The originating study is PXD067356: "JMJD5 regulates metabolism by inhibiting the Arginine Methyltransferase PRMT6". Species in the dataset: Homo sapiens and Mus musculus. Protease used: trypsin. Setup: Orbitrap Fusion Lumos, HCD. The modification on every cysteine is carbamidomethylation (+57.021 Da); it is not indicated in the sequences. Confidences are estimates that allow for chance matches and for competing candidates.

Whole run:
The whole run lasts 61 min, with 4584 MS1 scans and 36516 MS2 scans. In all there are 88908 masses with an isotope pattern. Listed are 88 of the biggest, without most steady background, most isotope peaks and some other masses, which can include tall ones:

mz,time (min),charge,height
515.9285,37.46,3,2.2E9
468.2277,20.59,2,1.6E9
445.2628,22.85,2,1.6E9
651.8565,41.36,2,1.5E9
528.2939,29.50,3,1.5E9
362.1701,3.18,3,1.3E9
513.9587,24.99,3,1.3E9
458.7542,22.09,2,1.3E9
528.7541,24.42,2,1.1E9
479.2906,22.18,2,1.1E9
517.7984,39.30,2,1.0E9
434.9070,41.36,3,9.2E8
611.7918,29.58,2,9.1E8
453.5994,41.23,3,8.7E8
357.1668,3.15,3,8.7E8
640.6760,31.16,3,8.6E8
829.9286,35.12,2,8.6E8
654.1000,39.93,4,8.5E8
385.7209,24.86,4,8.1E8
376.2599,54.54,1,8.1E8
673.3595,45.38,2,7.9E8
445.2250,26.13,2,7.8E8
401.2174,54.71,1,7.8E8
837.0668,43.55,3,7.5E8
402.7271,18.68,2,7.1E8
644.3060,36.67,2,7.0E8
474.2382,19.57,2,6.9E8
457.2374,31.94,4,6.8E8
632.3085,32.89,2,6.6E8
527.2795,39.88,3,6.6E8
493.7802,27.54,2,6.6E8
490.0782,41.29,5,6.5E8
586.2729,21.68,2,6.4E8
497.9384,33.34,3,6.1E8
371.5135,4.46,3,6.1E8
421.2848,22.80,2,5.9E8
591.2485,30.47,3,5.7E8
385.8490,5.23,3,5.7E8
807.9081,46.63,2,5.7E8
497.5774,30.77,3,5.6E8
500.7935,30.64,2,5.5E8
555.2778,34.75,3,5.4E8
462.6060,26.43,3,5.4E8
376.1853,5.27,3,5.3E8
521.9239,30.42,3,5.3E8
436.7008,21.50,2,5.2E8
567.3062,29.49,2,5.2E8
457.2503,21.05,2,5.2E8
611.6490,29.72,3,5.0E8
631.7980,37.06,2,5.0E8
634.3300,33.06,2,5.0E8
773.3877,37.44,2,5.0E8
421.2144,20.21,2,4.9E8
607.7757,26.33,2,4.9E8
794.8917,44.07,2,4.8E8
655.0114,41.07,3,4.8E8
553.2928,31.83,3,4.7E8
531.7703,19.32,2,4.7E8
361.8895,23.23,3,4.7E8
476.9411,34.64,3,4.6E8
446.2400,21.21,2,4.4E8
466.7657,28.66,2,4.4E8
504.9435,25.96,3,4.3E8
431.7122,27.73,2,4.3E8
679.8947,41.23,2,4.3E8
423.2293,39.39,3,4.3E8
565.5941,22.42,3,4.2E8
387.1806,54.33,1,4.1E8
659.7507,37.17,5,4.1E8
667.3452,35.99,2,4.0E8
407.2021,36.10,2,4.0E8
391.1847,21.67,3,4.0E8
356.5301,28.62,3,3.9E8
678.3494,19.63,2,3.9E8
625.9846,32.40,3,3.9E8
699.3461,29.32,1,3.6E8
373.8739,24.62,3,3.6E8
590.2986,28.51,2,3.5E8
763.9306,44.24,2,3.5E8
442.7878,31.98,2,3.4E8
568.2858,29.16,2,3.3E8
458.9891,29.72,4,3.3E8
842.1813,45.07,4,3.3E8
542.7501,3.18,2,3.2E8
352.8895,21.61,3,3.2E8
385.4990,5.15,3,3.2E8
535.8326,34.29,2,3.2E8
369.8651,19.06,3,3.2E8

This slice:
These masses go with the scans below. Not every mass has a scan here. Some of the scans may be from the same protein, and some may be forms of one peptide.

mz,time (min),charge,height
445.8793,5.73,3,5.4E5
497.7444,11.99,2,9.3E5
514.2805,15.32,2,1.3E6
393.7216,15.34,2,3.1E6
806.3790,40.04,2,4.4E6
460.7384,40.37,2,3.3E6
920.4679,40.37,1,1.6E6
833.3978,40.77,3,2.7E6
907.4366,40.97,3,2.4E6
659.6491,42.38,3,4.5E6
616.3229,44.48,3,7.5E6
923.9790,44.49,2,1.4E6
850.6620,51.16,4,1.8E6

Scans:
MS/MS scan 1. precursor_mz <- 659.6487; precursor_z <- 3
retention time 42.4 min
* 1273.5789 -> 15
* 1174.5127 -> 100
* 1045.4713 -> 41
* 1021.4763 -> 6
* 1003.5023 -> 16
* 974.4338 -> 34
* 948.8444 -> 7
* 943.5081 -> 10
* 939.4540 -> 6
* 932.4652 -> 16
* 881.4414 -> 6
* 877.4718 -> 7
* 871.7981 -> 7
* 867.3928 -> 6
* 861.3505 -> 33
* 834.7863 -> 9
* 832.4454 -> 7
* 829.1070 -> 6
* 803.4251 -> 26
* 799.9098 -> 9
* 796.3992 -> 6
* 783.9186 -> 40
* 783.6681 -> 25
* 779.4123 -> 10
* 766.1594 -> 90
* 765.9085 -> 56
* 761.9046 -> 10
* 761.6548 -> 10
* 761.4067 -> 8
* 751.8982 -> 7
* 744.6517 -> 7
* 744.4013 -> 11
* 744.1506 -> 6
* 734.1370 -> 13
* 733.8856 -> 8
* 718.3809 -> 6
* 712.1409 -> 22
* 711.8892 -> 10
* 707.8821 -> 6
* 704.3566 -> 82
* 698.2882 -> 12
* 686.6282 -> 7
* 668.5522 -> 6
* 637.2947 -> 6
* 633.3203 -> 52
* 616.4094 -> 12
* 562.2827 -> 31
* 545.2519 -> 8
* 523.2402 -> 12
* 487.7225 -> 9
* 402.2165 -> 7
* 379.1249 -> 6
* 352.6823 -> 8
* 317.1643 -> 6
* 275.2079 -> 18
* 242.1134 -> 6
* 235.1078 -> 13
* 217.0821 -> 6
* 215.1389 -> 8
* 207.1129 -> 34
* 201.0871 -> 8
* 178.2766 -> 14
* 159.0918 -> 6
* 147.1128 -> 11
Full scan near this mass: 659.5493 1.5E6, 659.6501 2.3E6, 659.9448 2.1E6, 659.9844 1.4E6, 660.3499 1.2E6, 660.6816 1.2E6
Peak identities: {"y1": 147.1128, "internal AE": 201.0871, "y2": 275.2079, "y6^2": 317.1643, "y7^2": 352.6823, "b3": 379.1249, "y8^2": 402.2165, "b7^2": 487.7225, "b8^2": 523.2402, "y5-17": 545.2519, "y5": 562.2827, "y6": 633.3203, "b10^2": 637.2947, "b5": 698.2882, "y7": 704.3566, "y13^2": 718.3809, "y14^2": 799.9098, "y8": 803.4251, "b6": 861.3505, "y15^2": 881.4414, "y9": 932.4652, "b7": 974.4338, "y10": 1003.5023, "b8": 1045.4713, "b9": 1174.5127, "b10": 1273.5789}
Rank 1: [+43.0058]-GDYYRYLAEVAAGDDKK
Confidence: 80%
Alternatives: something else (20%)

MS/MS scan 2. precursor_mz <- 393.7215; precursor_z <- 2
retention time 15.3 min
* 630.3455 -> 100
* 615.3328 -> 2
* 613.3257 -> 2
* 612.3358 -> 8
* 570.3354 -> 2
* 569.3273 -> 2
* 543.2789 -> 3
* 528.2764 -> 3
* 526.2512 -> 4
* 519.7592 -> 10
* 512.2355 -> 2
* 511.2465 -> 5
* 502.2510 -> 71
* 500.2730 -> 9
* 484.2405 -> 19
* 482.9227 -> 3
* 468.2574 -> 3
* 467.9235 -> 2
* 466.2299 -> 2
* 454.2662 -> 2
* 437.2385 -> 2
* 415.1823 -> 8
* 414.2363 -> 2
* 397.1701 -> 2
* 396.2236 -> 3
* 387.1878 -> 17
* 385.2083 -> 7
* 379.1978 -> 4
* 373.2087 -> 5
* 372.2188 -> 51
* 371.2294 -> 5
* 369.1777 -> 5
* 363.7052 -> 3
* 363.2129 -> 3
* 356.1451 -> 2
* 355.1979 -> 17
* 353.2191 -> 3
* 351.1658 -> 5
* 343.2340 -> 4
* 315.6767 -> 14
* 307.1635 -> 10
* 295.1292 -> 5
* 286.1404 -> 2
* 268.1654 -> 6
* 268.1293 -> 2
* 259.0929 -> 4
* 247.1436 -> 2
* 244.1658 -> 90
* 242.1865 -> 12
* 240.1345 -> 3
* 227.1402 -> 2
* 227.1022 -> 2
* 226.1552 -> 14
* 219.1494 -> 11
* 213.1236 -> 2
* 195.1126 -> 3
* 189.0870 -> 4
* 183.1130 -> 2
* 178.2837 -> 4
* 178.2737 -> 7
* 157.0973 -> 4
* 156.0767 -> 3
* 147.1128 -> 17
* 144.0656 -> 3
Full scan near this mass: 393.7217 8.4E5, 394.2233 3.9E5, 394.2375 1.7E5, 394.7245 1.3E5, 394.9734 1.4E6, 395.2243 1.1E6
Peak identities: {"y1": 147.1128, "b1": 157.0973, "y2-18": 226.1552, "internal EP": 227.1022, "y2-17": 227.1402, "y2": 244.1658, "y6-17^2": 307.1635, "y6^2": 315.6767, "y3-18": 355.1979, "y3": 373.2087, "precursor-17^2": 385.2083, "internal SAVE": 387.1878, "b4-18": 396.2236, "b4": 414.2363, "y4-18": 454.2662, "b5": 543.2789, "y6-18": 612.3358, "y6-17": 613.3257, "y6": 630.3455}
Rank 1: [+43.0058]-ISAVEPK
Confidence: 85%
Alternatives: something else (15%)

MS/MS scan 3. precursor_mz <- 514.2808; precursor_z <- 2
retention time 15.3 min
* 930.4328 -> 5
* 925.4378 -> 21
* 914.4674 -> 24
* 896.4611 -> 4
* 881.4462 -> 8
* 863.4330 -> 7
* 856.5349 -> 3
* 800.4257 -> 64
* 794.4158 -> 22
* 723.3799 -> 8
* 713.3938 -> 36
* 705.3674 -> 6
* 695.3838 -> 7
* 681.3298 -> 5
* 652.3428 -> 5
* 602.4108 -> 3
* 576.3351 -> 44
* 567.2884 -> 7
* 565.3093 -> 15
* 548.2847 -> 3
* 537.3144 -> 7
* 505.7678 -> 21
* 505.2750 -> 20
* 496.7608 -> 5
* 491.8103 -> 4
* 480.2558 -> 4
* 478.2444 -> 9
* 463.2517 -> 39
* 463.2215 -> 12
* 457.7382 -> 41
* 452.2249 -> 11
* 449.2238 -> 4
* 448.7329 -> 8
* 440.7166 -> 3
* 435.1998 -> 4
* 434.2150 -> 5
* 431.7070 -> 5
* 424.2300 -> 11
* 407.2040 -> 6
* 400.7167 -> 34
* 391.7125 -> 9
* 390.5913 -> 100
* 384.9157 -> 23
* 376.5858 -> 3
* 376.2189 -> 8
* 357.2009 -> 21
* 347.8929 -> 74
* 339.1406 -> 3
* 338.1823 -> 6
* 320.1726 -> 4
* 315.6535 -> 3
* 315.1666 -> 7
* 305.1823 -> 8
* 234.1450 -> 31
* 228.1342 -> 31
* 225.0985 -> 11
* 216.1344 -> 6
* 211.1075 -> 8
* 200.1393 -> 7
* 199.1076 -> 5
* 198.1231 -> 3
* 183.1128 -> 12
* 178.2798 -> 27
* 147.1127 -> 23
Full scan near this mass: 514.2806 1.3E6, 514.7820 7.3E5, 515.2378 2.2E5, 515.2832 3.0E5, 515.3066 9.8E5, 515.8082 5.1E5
Peak identities: {"y1": 147.1127, "a2": 200.1393, "b2-17": 211.1075, "y2-18": 216.1344, "internal SH": 225.0985, "b2": 228.1342, "y2": 234.1450, "y3": 305.1823, "b3": 315.1666, "internal SHL-18": 320.1726, "internal SHL": 338.1823, "internal NSH": 339.1406, "y7^2": 357.2009, "y4": 376.2189, "y8-18^2": 391.7125, "y8^2": 400.7167, "a4": 424.2300, "b4-18": 434.2150, "b4-17": 435.1998, "y9-18^2": 448.7329, "y9-17^2": 449.2238, "b4": 452.2249, "y9^2": 457.7382, "y5": 463.2517, "precursor-18^2": 505.2750, "precursor-17^2": 505.7678, "a5": 537.3144, "b5-17": 548.2847, "b5": 565.3093, "y6": 576.3351, "b6": 652.3428, "y7-18": 695.3838, "b7-18": 705.3674, "y7": 713.3938, "b7": 723.3799, "b8": 794.4158, "y8": 800.4257, "b9-18": 863.4330, "b9": 881.4462, "y9-18": 896.4611, "y9": 914.4674}
Rank 1: LNSHLSAASK
Confidence: 99%

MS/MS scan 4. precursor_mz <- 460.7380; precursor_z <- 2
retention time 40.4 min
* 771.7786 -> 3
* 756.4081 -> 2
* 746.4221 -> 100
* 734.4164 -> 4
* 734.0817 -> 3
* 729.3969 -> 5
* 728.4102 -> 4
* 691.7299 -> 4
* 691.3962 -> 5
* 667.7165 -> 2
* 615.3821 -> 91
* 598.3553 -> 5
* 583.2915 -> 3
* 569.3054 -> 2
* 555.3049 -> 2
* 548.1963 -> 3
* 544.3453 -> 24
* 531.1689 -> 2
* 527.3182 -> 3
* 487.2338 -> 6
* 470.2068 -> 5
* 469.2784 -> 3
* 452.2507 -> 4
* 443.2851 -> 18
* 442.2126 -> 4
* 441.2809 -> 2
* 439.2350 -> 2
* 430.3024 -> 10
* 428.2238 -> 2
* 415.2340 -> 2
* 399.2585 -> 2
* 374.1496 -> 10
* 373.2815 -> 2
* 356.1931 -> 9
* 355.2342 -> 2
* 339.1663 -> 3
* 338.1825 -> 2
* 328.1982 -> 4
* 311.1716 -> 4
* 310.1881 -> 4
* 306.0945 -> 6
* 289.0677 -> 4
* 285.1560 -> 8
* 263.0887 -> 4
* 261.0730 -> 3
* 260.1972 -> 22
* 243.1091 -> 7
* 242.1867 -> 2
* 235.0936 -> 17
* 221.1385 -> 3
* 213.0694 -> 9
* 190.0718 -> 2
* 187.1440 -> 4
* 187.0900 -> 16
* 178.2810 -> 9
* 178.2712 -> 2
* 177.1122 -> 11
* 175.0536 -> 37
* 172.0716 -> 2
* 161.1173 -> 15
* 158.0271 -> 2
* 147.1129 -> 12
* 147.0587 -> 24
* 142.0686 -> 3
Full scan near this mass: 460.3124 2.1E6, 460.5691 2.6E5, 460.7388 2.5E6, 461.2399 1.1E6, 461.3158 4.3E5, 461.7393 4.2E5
Peak identities: {"a1": 147.0587, "y1": 147.1129, "internal NG": 172.0716, "b1": 175.0536, "y2-18": 242.1867, "internal ANG": 243.1091, "y2": 260.1972, "internal NGI": 285.1560, "b2": 306.0945, "internal ANGI": 356.1931, "y3": 373.2815, "internal MANG": 374.1496, "y4": 430.3024, "y5-17": 527.3182, "b5-17": 531.1689, "y5": 544.3453, "b5": 548.1963, "y6-17": 598.3553, "y6": 615.3821, "y7-17": 729.3969, "y7": 746.4221}
Rank 1: [+43.0058]-MMANGILK
Confidence: 90%

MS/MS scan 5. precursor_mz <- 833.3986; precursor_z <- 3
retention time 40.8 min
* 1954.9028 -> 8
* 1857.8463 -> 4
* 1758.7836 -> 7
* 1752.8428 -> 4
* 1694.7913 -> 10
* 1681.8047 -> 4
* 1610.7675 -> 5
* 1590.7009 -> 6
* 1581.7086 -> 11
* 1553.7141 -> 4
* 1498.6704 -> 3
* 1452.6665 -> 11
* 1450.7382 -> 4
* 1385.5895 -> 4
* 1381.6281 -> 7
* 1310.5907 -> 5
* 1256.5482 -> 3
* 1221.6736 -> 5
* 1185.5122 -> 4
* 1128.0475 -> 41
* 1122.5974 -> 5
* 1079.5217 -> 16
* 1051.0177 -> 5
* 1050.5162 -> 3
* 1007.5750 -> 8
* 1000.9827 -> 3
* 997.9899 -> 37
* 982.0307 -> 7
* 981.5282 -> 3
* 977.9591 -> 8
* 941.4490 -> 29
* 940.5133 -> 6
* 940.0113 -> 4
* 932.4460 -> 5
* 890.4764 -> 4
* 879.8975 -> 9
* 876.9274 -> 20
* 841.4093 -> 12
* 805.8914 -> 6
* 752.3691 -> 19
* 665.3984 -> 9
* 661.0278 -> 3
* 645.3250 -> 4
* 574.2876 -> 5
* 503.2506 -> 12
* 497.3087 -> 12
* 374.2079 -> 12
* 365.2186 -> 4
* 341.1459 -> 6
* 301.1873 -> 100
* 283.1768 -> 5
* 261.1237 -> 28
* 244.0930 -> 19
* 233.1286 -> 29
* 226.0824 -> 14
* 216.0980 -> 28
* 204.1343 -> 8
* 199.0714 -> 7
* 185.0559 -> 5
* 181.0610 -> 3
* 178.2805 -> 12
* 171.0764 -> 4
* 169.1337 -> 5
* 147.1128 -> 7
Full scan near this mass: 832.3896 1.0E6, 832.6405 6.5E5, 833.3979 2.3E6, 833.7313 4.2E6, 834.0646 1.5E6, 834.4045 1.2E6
Peak identities: {"y1": 147.1128, "y2": 204.1343, "a2": 216.0980, "b2-18": 226.0824, "internal PY-28": 233.1286, "b2": 244.0930, "internal PY": 261.1237, "y3-18": 283.1768, "y3": 301.1873, "b3": 341.1459, "internal PAPV": 365.2186, "internal PYL": 374.2079, "y5": 497.3087, "internal EPYL": 503.2506, "internal PYLEA": 574.2876, "internal PYLEAA": 645.3250, "y7": 665.3984, "y20^3": 752.3691, "y14^2": 805.8914, "y15^2": 841.4093, "y16^2": 876.9274, "y17-18^2": 932.4460, "y17^2": 941.4490, "y18^2": 997.9899, "y9": 1007.5750, "y19^2": 1079.5217, "y10": 1122.5974, "y20^2": 1128.0475, "y11": 1221.6736, "y13": 1450.7382, "y14": 1610.7675, "y15": 1681.8047, "y16": 1752.8428}
Rank 1: NEPYLEAACNDVDRWPAPVPGK
Confidence: 99%

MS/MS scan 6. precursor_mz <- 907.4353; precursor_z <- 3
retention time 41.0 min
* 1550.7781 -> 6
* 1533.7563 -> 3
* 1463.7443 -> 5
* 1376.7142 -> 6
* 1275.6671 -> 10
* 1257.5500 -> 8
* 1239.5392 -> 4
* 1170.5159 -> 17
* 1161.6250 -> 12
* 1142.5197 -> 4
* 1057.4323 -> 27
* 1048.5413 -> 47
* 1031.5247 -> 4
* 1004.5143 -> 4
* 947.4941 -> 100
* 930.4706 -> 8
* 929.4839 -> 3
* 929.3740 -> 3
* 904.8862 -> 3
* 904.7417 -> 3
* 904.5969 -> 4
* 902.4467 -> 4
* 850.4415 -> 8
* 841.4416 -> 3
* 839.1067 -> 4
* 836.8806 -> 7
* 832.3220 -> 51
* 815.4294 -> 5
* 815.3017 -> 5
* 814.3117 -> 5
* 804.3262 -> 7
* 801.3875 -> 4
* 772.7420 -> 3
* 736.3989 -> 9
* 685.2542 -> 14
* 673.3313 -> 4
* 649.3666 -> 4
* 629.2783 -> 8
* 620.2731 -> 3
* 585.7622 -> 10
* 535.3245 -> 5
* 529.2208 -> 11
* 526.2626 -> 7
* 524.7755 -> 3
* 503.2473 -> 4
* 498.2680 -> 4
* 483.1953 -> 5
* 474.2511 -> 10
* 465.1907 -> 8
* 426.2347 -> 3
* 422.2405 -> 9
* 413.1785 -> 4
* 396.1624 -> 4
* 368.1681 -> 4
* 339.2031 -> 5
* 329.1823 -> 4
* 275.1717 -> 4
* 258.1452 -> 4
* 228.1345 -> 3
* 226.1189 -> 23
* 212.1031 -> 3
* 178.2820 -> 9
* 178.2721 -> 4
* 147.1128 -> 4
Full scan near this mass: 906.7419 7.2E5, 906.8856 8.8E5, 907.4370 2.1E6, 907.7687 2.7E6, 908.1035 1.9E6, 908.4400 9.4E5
Peak identities: {"y1": 147.1128, "internal PN": 212.1031, "internal PQ": 226.1189, "internal NL": 228.1345, "y2-17": 258.1452, "y2": 275.1717, "internal QLS": 329.1823, "internal PQL": 339.2031, "a4": 368.1681, "b4": 396.1624, "internal PNSN": 413.1785, "y3": 422.2405, "internal PQLS": 426.2347, "b9^2": 465.1907, "y8^2": 474.2511, "b5": 483.1953, "y9^2": 524.7755, "internal PNSNL": 526.2626, "b10^2": 529.2208, "y4": 535.3245, "b11^2": 585.7622, "b12-18^2": 620.2731, "b12^2": 629.2783, "y5": 649.3666, "internal PNSNLF": 673.3313, "b7": 685.2542, "y6": 736.3989, "a8": 804.3262, "b8-18": 814.3117, "b8-17": 815.3017, "b8": 832.3220, "b16^2": 836.8806, "y7": 850.4415, "b9": 929.3740, "y8-18": 929.4839, "y8-17": 930.4706, "y8": 947.4941, "y9-17": 1031.5247, "y9": 1048.5413, "b10": 1057.4323, "a11": 1142.5197, "y10": 1161.6250, "b11": 1170.5159, "b12-18": 1239.5392, "b12": 1257.5500, "y11": 1275.6671, "y12": 1376.7142, "y13": 1463.7443, "y14-17": 1533.7563, "y14": 1550.7781}
Rank 1: GSNHSSDFPQLSSTNLTPNSNLFQK
Confidence: 99%

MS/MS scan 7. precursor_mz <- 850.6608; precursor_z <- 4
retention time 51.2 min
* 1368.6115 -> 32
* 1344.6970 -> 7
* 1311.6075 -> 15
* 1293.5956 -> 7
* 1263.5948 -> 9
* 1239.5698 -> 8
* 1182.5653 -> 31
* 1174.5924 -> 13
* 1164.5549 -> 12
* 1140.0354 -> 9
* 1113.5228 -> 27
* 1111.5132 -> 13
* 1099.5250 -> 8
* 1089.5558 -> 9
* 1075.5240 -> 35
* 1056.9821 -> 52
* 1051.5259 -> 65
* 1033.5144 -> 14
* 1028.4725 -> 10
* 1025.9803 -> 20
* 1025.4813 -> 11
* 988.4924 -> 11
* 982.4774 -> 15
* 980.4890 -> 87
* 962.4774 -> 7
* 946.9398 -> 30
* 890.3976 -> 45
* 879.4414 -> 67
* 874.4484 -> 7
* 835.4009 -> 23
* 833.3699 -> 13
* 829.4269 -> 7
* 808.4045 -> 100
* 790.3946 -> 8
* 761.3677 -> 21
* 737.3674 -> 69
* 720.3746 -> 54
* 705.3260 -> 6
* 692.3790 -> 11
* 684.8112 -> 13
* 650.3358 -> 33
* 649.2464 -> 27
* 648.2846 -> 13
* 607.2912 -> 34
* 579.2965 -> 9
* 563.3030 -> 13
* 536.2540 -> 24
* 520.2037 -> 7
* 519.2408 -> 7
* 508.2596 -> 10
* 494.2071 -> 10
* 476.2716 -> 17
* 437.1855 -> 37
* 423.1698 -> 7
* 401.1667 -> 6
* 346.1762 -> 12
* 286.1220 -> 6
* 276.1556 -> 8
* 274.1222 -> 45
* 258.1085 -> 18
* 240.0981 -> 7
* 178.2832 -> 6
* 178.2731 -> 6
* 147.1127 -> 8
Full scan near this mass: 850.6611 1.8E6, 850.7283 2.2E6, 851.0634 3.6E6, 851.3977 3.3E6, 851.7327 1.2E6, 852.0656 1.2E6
Peak identities: {"y1": 147.1127, "y4": 519.2408, "y5": 648.2846, "y6": 761.3677, "y7": 874.4484, "b15^2": 890.3976, "b16^2": 946.9398, "y8": 988.4924, "b17^2": 1028.4725, "b18^2": 1056.9821, "y9": 1075.5240, "b19^2": 1113.5228, "y10": 1174.5924, "b22^2": 1263.5948, "y12": 1344.6970}
Rank 1: NRIQTERNDYGSETDLYGLVSNILEEQDK
Confidence: 90%
Probable co-eluting peptide: LCYVALDFEQEMATAASSSSLEK (3+), giving b2 274.1222, y2 276.1556, b3 437.1855, y4 476.2716, b4 536.2540, y5 563.3030, b5 607.2912, y6 650.3358, b6 720.3746, y7 737.3674, y8 808.4045, b7 835.4009, y9 879.4414, y10 980.4890, y11 1051.5259, b9 1111.5132, y12 1182.5653, b10 1239.5698, y13 1311.6075, b11 1368.6115

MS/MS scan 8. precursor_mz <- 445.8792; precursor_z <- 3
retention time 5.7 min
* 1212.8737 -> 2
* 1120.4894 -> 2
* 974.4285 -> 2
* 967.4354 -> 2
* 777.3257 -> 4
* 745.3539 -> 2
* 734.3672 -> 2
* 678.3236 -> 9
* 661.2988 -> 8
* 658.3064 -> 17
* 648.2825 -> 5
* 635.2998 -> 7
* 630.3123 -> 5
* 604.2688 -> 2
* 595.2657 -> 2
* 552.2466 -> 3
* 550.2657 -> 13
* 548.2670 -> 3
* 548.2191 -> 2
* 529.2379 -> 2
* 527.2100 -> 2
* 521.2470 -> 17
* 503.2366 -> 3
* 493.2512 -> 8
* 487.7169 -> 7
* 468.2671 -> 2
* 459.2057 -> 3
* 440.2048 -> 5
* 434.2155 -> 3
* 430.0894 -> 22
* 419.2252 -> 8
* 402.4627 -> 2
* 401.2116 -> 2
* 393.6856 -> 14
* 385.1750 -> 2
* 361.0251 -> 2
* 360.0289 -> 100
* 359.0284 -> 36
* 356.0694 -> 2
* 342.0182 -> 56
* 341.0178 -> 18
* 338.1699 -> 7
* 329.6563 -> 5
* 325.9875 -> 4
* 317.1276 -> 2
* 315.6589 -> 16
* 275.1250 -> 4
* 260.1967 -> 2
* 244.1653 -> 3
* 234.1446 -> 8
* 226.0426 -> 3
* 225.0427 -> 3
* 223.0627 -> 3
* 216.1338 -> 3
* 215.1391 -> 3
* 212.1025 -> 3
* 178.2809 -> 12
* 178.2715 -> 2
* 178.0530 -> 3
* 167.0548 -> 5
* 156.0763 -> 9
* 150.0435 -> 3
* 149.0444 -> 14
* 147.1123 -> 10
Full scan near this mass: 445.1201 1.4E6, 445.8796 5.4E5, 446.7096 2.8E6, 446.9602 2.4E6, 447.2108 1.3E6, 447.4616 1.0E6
Peak identities: {"y1": 147.1123, "y2-18": 216.1338, "y2": 234.1446, "internal QMG": 317.1276, "b5^2": 329.6563, "b6-17^2": 385.1750, "b6^2": 393.6856, "y4-18": 401.2116, "y4": 419.2252, "b3": 434.2155, "precursor-17^3": 440.2048, "b7^2": 459.2057, "b8^2": 487.7169, "a4": 493.2512, "b4-18": 503.2366, "b4": 521.2470, "y5": 550.2657, "b10^2": 595.2657, "a5": 630.3123, "b5": 658.3064, "y6-17": 661.2988, "y6": 678.3236, "b8": 974.4285}
Rank 1: RYNSHQMGQSK
Confidence: 99%

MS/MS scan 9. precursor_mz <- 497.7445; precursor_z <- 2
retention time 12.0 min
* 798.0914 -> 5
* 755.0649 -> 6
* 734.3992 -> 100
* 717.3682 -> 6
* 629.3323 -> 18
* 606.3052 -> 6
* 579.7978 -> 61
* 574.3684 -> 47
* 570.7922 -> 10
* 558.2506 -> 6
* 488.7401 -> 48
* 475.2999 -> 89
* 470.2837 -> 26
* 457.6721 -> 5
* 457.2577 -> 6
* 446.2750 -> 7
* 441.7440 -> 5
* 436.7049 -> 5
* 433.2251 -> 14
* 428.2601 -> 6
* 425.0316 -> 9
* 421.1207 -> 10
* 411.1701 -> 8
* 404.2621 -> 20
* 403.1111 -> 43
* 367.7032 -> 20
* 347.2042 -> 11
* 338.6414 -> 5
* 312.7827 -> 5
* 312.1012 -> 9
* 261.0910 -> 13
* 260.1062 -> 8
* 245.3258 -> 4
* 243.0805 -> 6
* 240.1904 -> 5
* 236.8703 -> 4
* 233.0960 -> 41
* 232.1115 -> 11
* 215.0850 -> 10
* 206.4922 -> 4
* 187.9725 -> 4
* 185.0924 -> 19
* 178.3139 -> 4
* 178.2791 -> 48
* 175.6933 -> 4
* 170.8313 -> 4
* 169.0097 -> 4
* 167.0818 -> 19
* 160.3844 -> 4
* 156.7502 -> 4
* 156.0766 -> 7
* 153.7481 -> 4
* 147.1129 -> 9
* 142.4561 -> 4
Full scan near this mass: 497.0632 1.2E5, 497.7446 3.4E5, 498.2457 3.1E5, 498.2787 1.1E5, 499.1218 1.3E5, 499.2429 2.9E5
Peak identities: {"y1": 147.1129, "internal CV-28": 232.1115, "a2": 233.0960, "b2-18": 243.0805, "internal CV": 260.1062, "b2": 261.0910, "y6^2": 367.7032, "b3-18": 403.1111, "y3": 404.2621, "b3": 421.1207, "internal VATR": 428.2601, "y7^2": 433.2251, "y4": 475.2999, "precursor-18^2": 488.7401, "y5": 574.3684, "y6-17": 717.3682, "y6": 734.3992}
Rank 1: EMCVATRK
Confidence: 99%

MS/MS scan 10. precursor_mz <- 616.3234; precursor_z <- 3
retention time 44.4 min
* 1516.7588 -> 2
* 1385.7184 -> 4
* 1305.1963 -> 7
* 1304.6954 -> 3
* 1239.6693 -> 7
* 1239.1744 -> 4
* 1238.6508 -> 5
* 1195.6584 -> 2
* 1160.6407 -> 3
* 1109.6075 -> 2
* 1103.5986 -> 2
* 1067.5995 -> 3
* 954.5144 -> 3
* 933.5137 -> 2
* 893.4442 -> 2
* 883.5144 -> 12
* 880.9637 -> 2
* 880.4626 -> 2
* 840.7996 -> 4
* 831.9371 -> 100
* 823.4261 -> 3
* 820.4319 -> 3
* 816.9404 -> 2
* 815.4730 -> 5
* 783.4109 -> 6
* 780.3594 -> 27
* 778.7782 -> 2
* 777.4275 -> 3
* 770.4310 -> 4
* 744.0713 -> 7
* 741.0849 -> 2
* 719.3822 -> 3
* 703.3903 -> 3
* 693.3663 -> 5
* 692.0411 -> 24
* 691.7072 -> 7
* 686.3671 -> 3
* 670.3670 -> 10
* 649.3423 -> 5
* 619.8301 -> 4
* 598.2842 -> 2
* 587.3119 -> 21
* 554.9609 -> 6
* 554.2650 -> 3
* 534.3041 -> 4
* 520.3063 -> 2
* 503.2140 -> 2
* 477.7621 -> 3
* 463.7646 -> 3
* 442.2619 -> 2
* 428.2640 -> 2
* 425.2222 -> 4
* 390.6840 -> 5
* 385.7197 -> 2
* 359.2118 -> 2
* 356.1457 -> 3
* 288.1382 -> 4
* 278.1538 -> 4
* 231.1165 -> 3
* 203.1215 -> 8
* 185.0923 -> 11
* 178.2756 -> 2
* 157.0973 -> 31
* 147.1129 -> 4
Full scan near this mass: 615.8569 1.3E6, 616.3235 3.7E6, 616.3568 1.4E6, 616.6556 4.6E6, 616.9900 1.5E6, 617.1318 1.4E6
Peak identities: {"y1": 147.1129, "a2": 157.0973, "b2": 185.0923, "y2": 278.1538, "internal PEE": 356.1457, "y6^2": 390.6840, "y3": 425.2222, "b8^2": 477.7621, "internal PEEF": 503.2140, "b9^2": 534.3041, "y4": 554.2650, "y13^3": 554.9609, "y14^3": 587.3119, "y11^2": 719.3822, "internal PQLRQF": 770.4310, "y6": 780.3594, "y12^2": 783.4109, "y13-17^2": 823.4261, "y13^2": 831.9371, "y14^2": 880.4626, "y14^2 iso1": 880.9637, "y7": 893.4442, "b8": 954.5144, "b9": 1067.5995}
Rank 1: SPPQLRQFLPEEFMK
Confidence: 99%

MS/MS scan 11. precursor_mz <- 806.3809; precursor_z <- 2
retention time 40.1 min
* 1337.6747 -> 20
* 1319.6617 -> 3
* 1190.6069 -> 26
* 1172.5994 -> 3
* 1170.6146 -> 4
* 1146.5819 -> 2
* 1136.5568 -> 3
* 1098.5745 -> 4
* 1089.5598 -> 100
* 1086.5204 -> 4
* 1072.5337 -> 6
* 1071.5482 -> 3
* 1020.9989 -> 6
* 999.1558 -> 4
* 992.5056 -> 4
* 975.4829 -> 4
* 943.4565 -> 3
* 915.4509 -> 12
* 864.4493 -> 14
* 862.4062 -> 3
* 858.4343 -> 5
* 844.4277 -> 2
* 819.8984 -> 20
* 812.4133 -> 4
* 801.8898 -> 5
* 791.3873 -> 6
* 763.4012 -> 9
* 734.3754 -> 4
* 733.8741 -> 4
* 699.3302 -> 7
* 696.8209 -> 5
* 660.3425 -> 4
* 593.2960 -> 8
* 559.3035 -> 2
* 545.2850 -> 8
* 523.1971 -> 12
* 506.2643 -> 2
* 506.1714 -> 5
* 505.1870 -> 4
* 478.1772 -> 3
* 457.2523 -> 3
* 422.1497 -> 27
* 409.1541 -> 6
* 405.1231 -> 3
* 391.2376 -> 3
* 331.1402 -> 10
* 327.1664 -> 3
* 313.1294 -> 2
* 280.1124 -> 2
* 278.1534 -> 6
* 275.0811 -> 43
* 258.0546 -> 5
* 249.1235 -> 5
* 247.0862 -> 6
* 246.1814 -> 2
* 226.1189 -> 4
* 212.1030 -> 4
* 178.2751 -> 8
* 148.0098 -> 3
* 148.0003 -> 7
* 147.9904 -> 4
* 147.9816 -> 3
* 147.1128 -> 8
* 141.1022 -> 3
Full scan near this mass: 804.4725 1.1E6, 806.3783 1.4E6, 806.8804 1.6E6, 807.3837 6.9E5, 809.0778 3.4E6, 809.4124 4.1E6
Peak identities: {"y1": 147.1128, "internal PQ": 226.1189, "a2": 247.0862, "internal FT": 249.1235, "b2-17": 258.0546, "b2": 275.0811, "y2": 278.1534, "internal TPQ": 327.1664, "y3": 391.2376, "b3-17": 405.1231, "internal CFT": 409.1541, "b3": 422.1497, "b4-18": 505.1870, "b4-17": 506.1714, "y4": 506.2643, "b4": 523.1971, "y10^2": 545.2850, "y5": 593.2960, "y12-18^2": 660.3425, "y7": 763.4012, "y8": 864.4493, "y9-17": 975.4829, "y9": 992.5056, "y10-18": 1071.5482, "y10-17": 1072.5337, "y10": 1089.5598, "y11-18": 1172.5994, "y11": 1190.6069, "y12-18": 1319.6617, "y12": 1337.6747}
Rank 1: NCFTPQTGLSDIMK
Confidence: 99%

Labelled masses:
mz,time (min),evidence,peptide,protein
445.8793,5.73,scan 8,RYNSHQMGQSK,FBXO38
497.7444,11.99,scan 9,EMCVATRK,MEIOC
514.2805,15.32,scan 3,LNSHLSAASK,MEIOC
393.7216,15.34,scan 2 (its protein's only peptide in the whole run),[+43.0058]-ISAVEPK,LMO7 (rests on one peptide)
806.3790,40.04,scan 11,NCFTPQTGLSDIMK,MEIOC
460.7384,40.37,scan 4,[+43.0058]-MMANGILK,AHCY
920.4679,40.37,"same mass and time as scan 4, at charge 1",[+43.0058]-MMANGILK,AHCY
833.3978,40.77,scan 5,NEPYLEAACNDVDRWPAPVPGK,DENND6A
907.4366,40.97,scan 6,GSNHSSDFPQLSSTNLTPNSNLFQK,MEIOC
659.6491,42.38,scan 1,[+43.0058]-GDYYRYLAEVAAGDDKK (uncertain),"YWHAZ, if the peptide is right"
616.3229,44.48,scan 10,SPPQLRQFLPEEFMK,DENND6A
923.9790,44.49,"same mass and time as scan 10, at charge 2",SPPQLRQFLPEEFMK,DENND6A
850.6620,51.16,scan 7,NRIQTERNDYGSETDLYGLVSNILEEQDK,MEIOC

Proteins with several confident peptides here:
- Scans 3, 6, 7, 9 and 11: 5 peptides of Meiosis-specific coiled-coil domain-containing protein MEIOC (MEIOC, A2RUB1). These scans cover residues 119-147, 268-281, 500-534 and 890-897 of its 952 residues.
- Scans 5 and 10: 2 peptides of Protein DENND6A (DENND6A, Q8IWF6). These scans cover residues 200-221 and 470-484 of its 608 residues.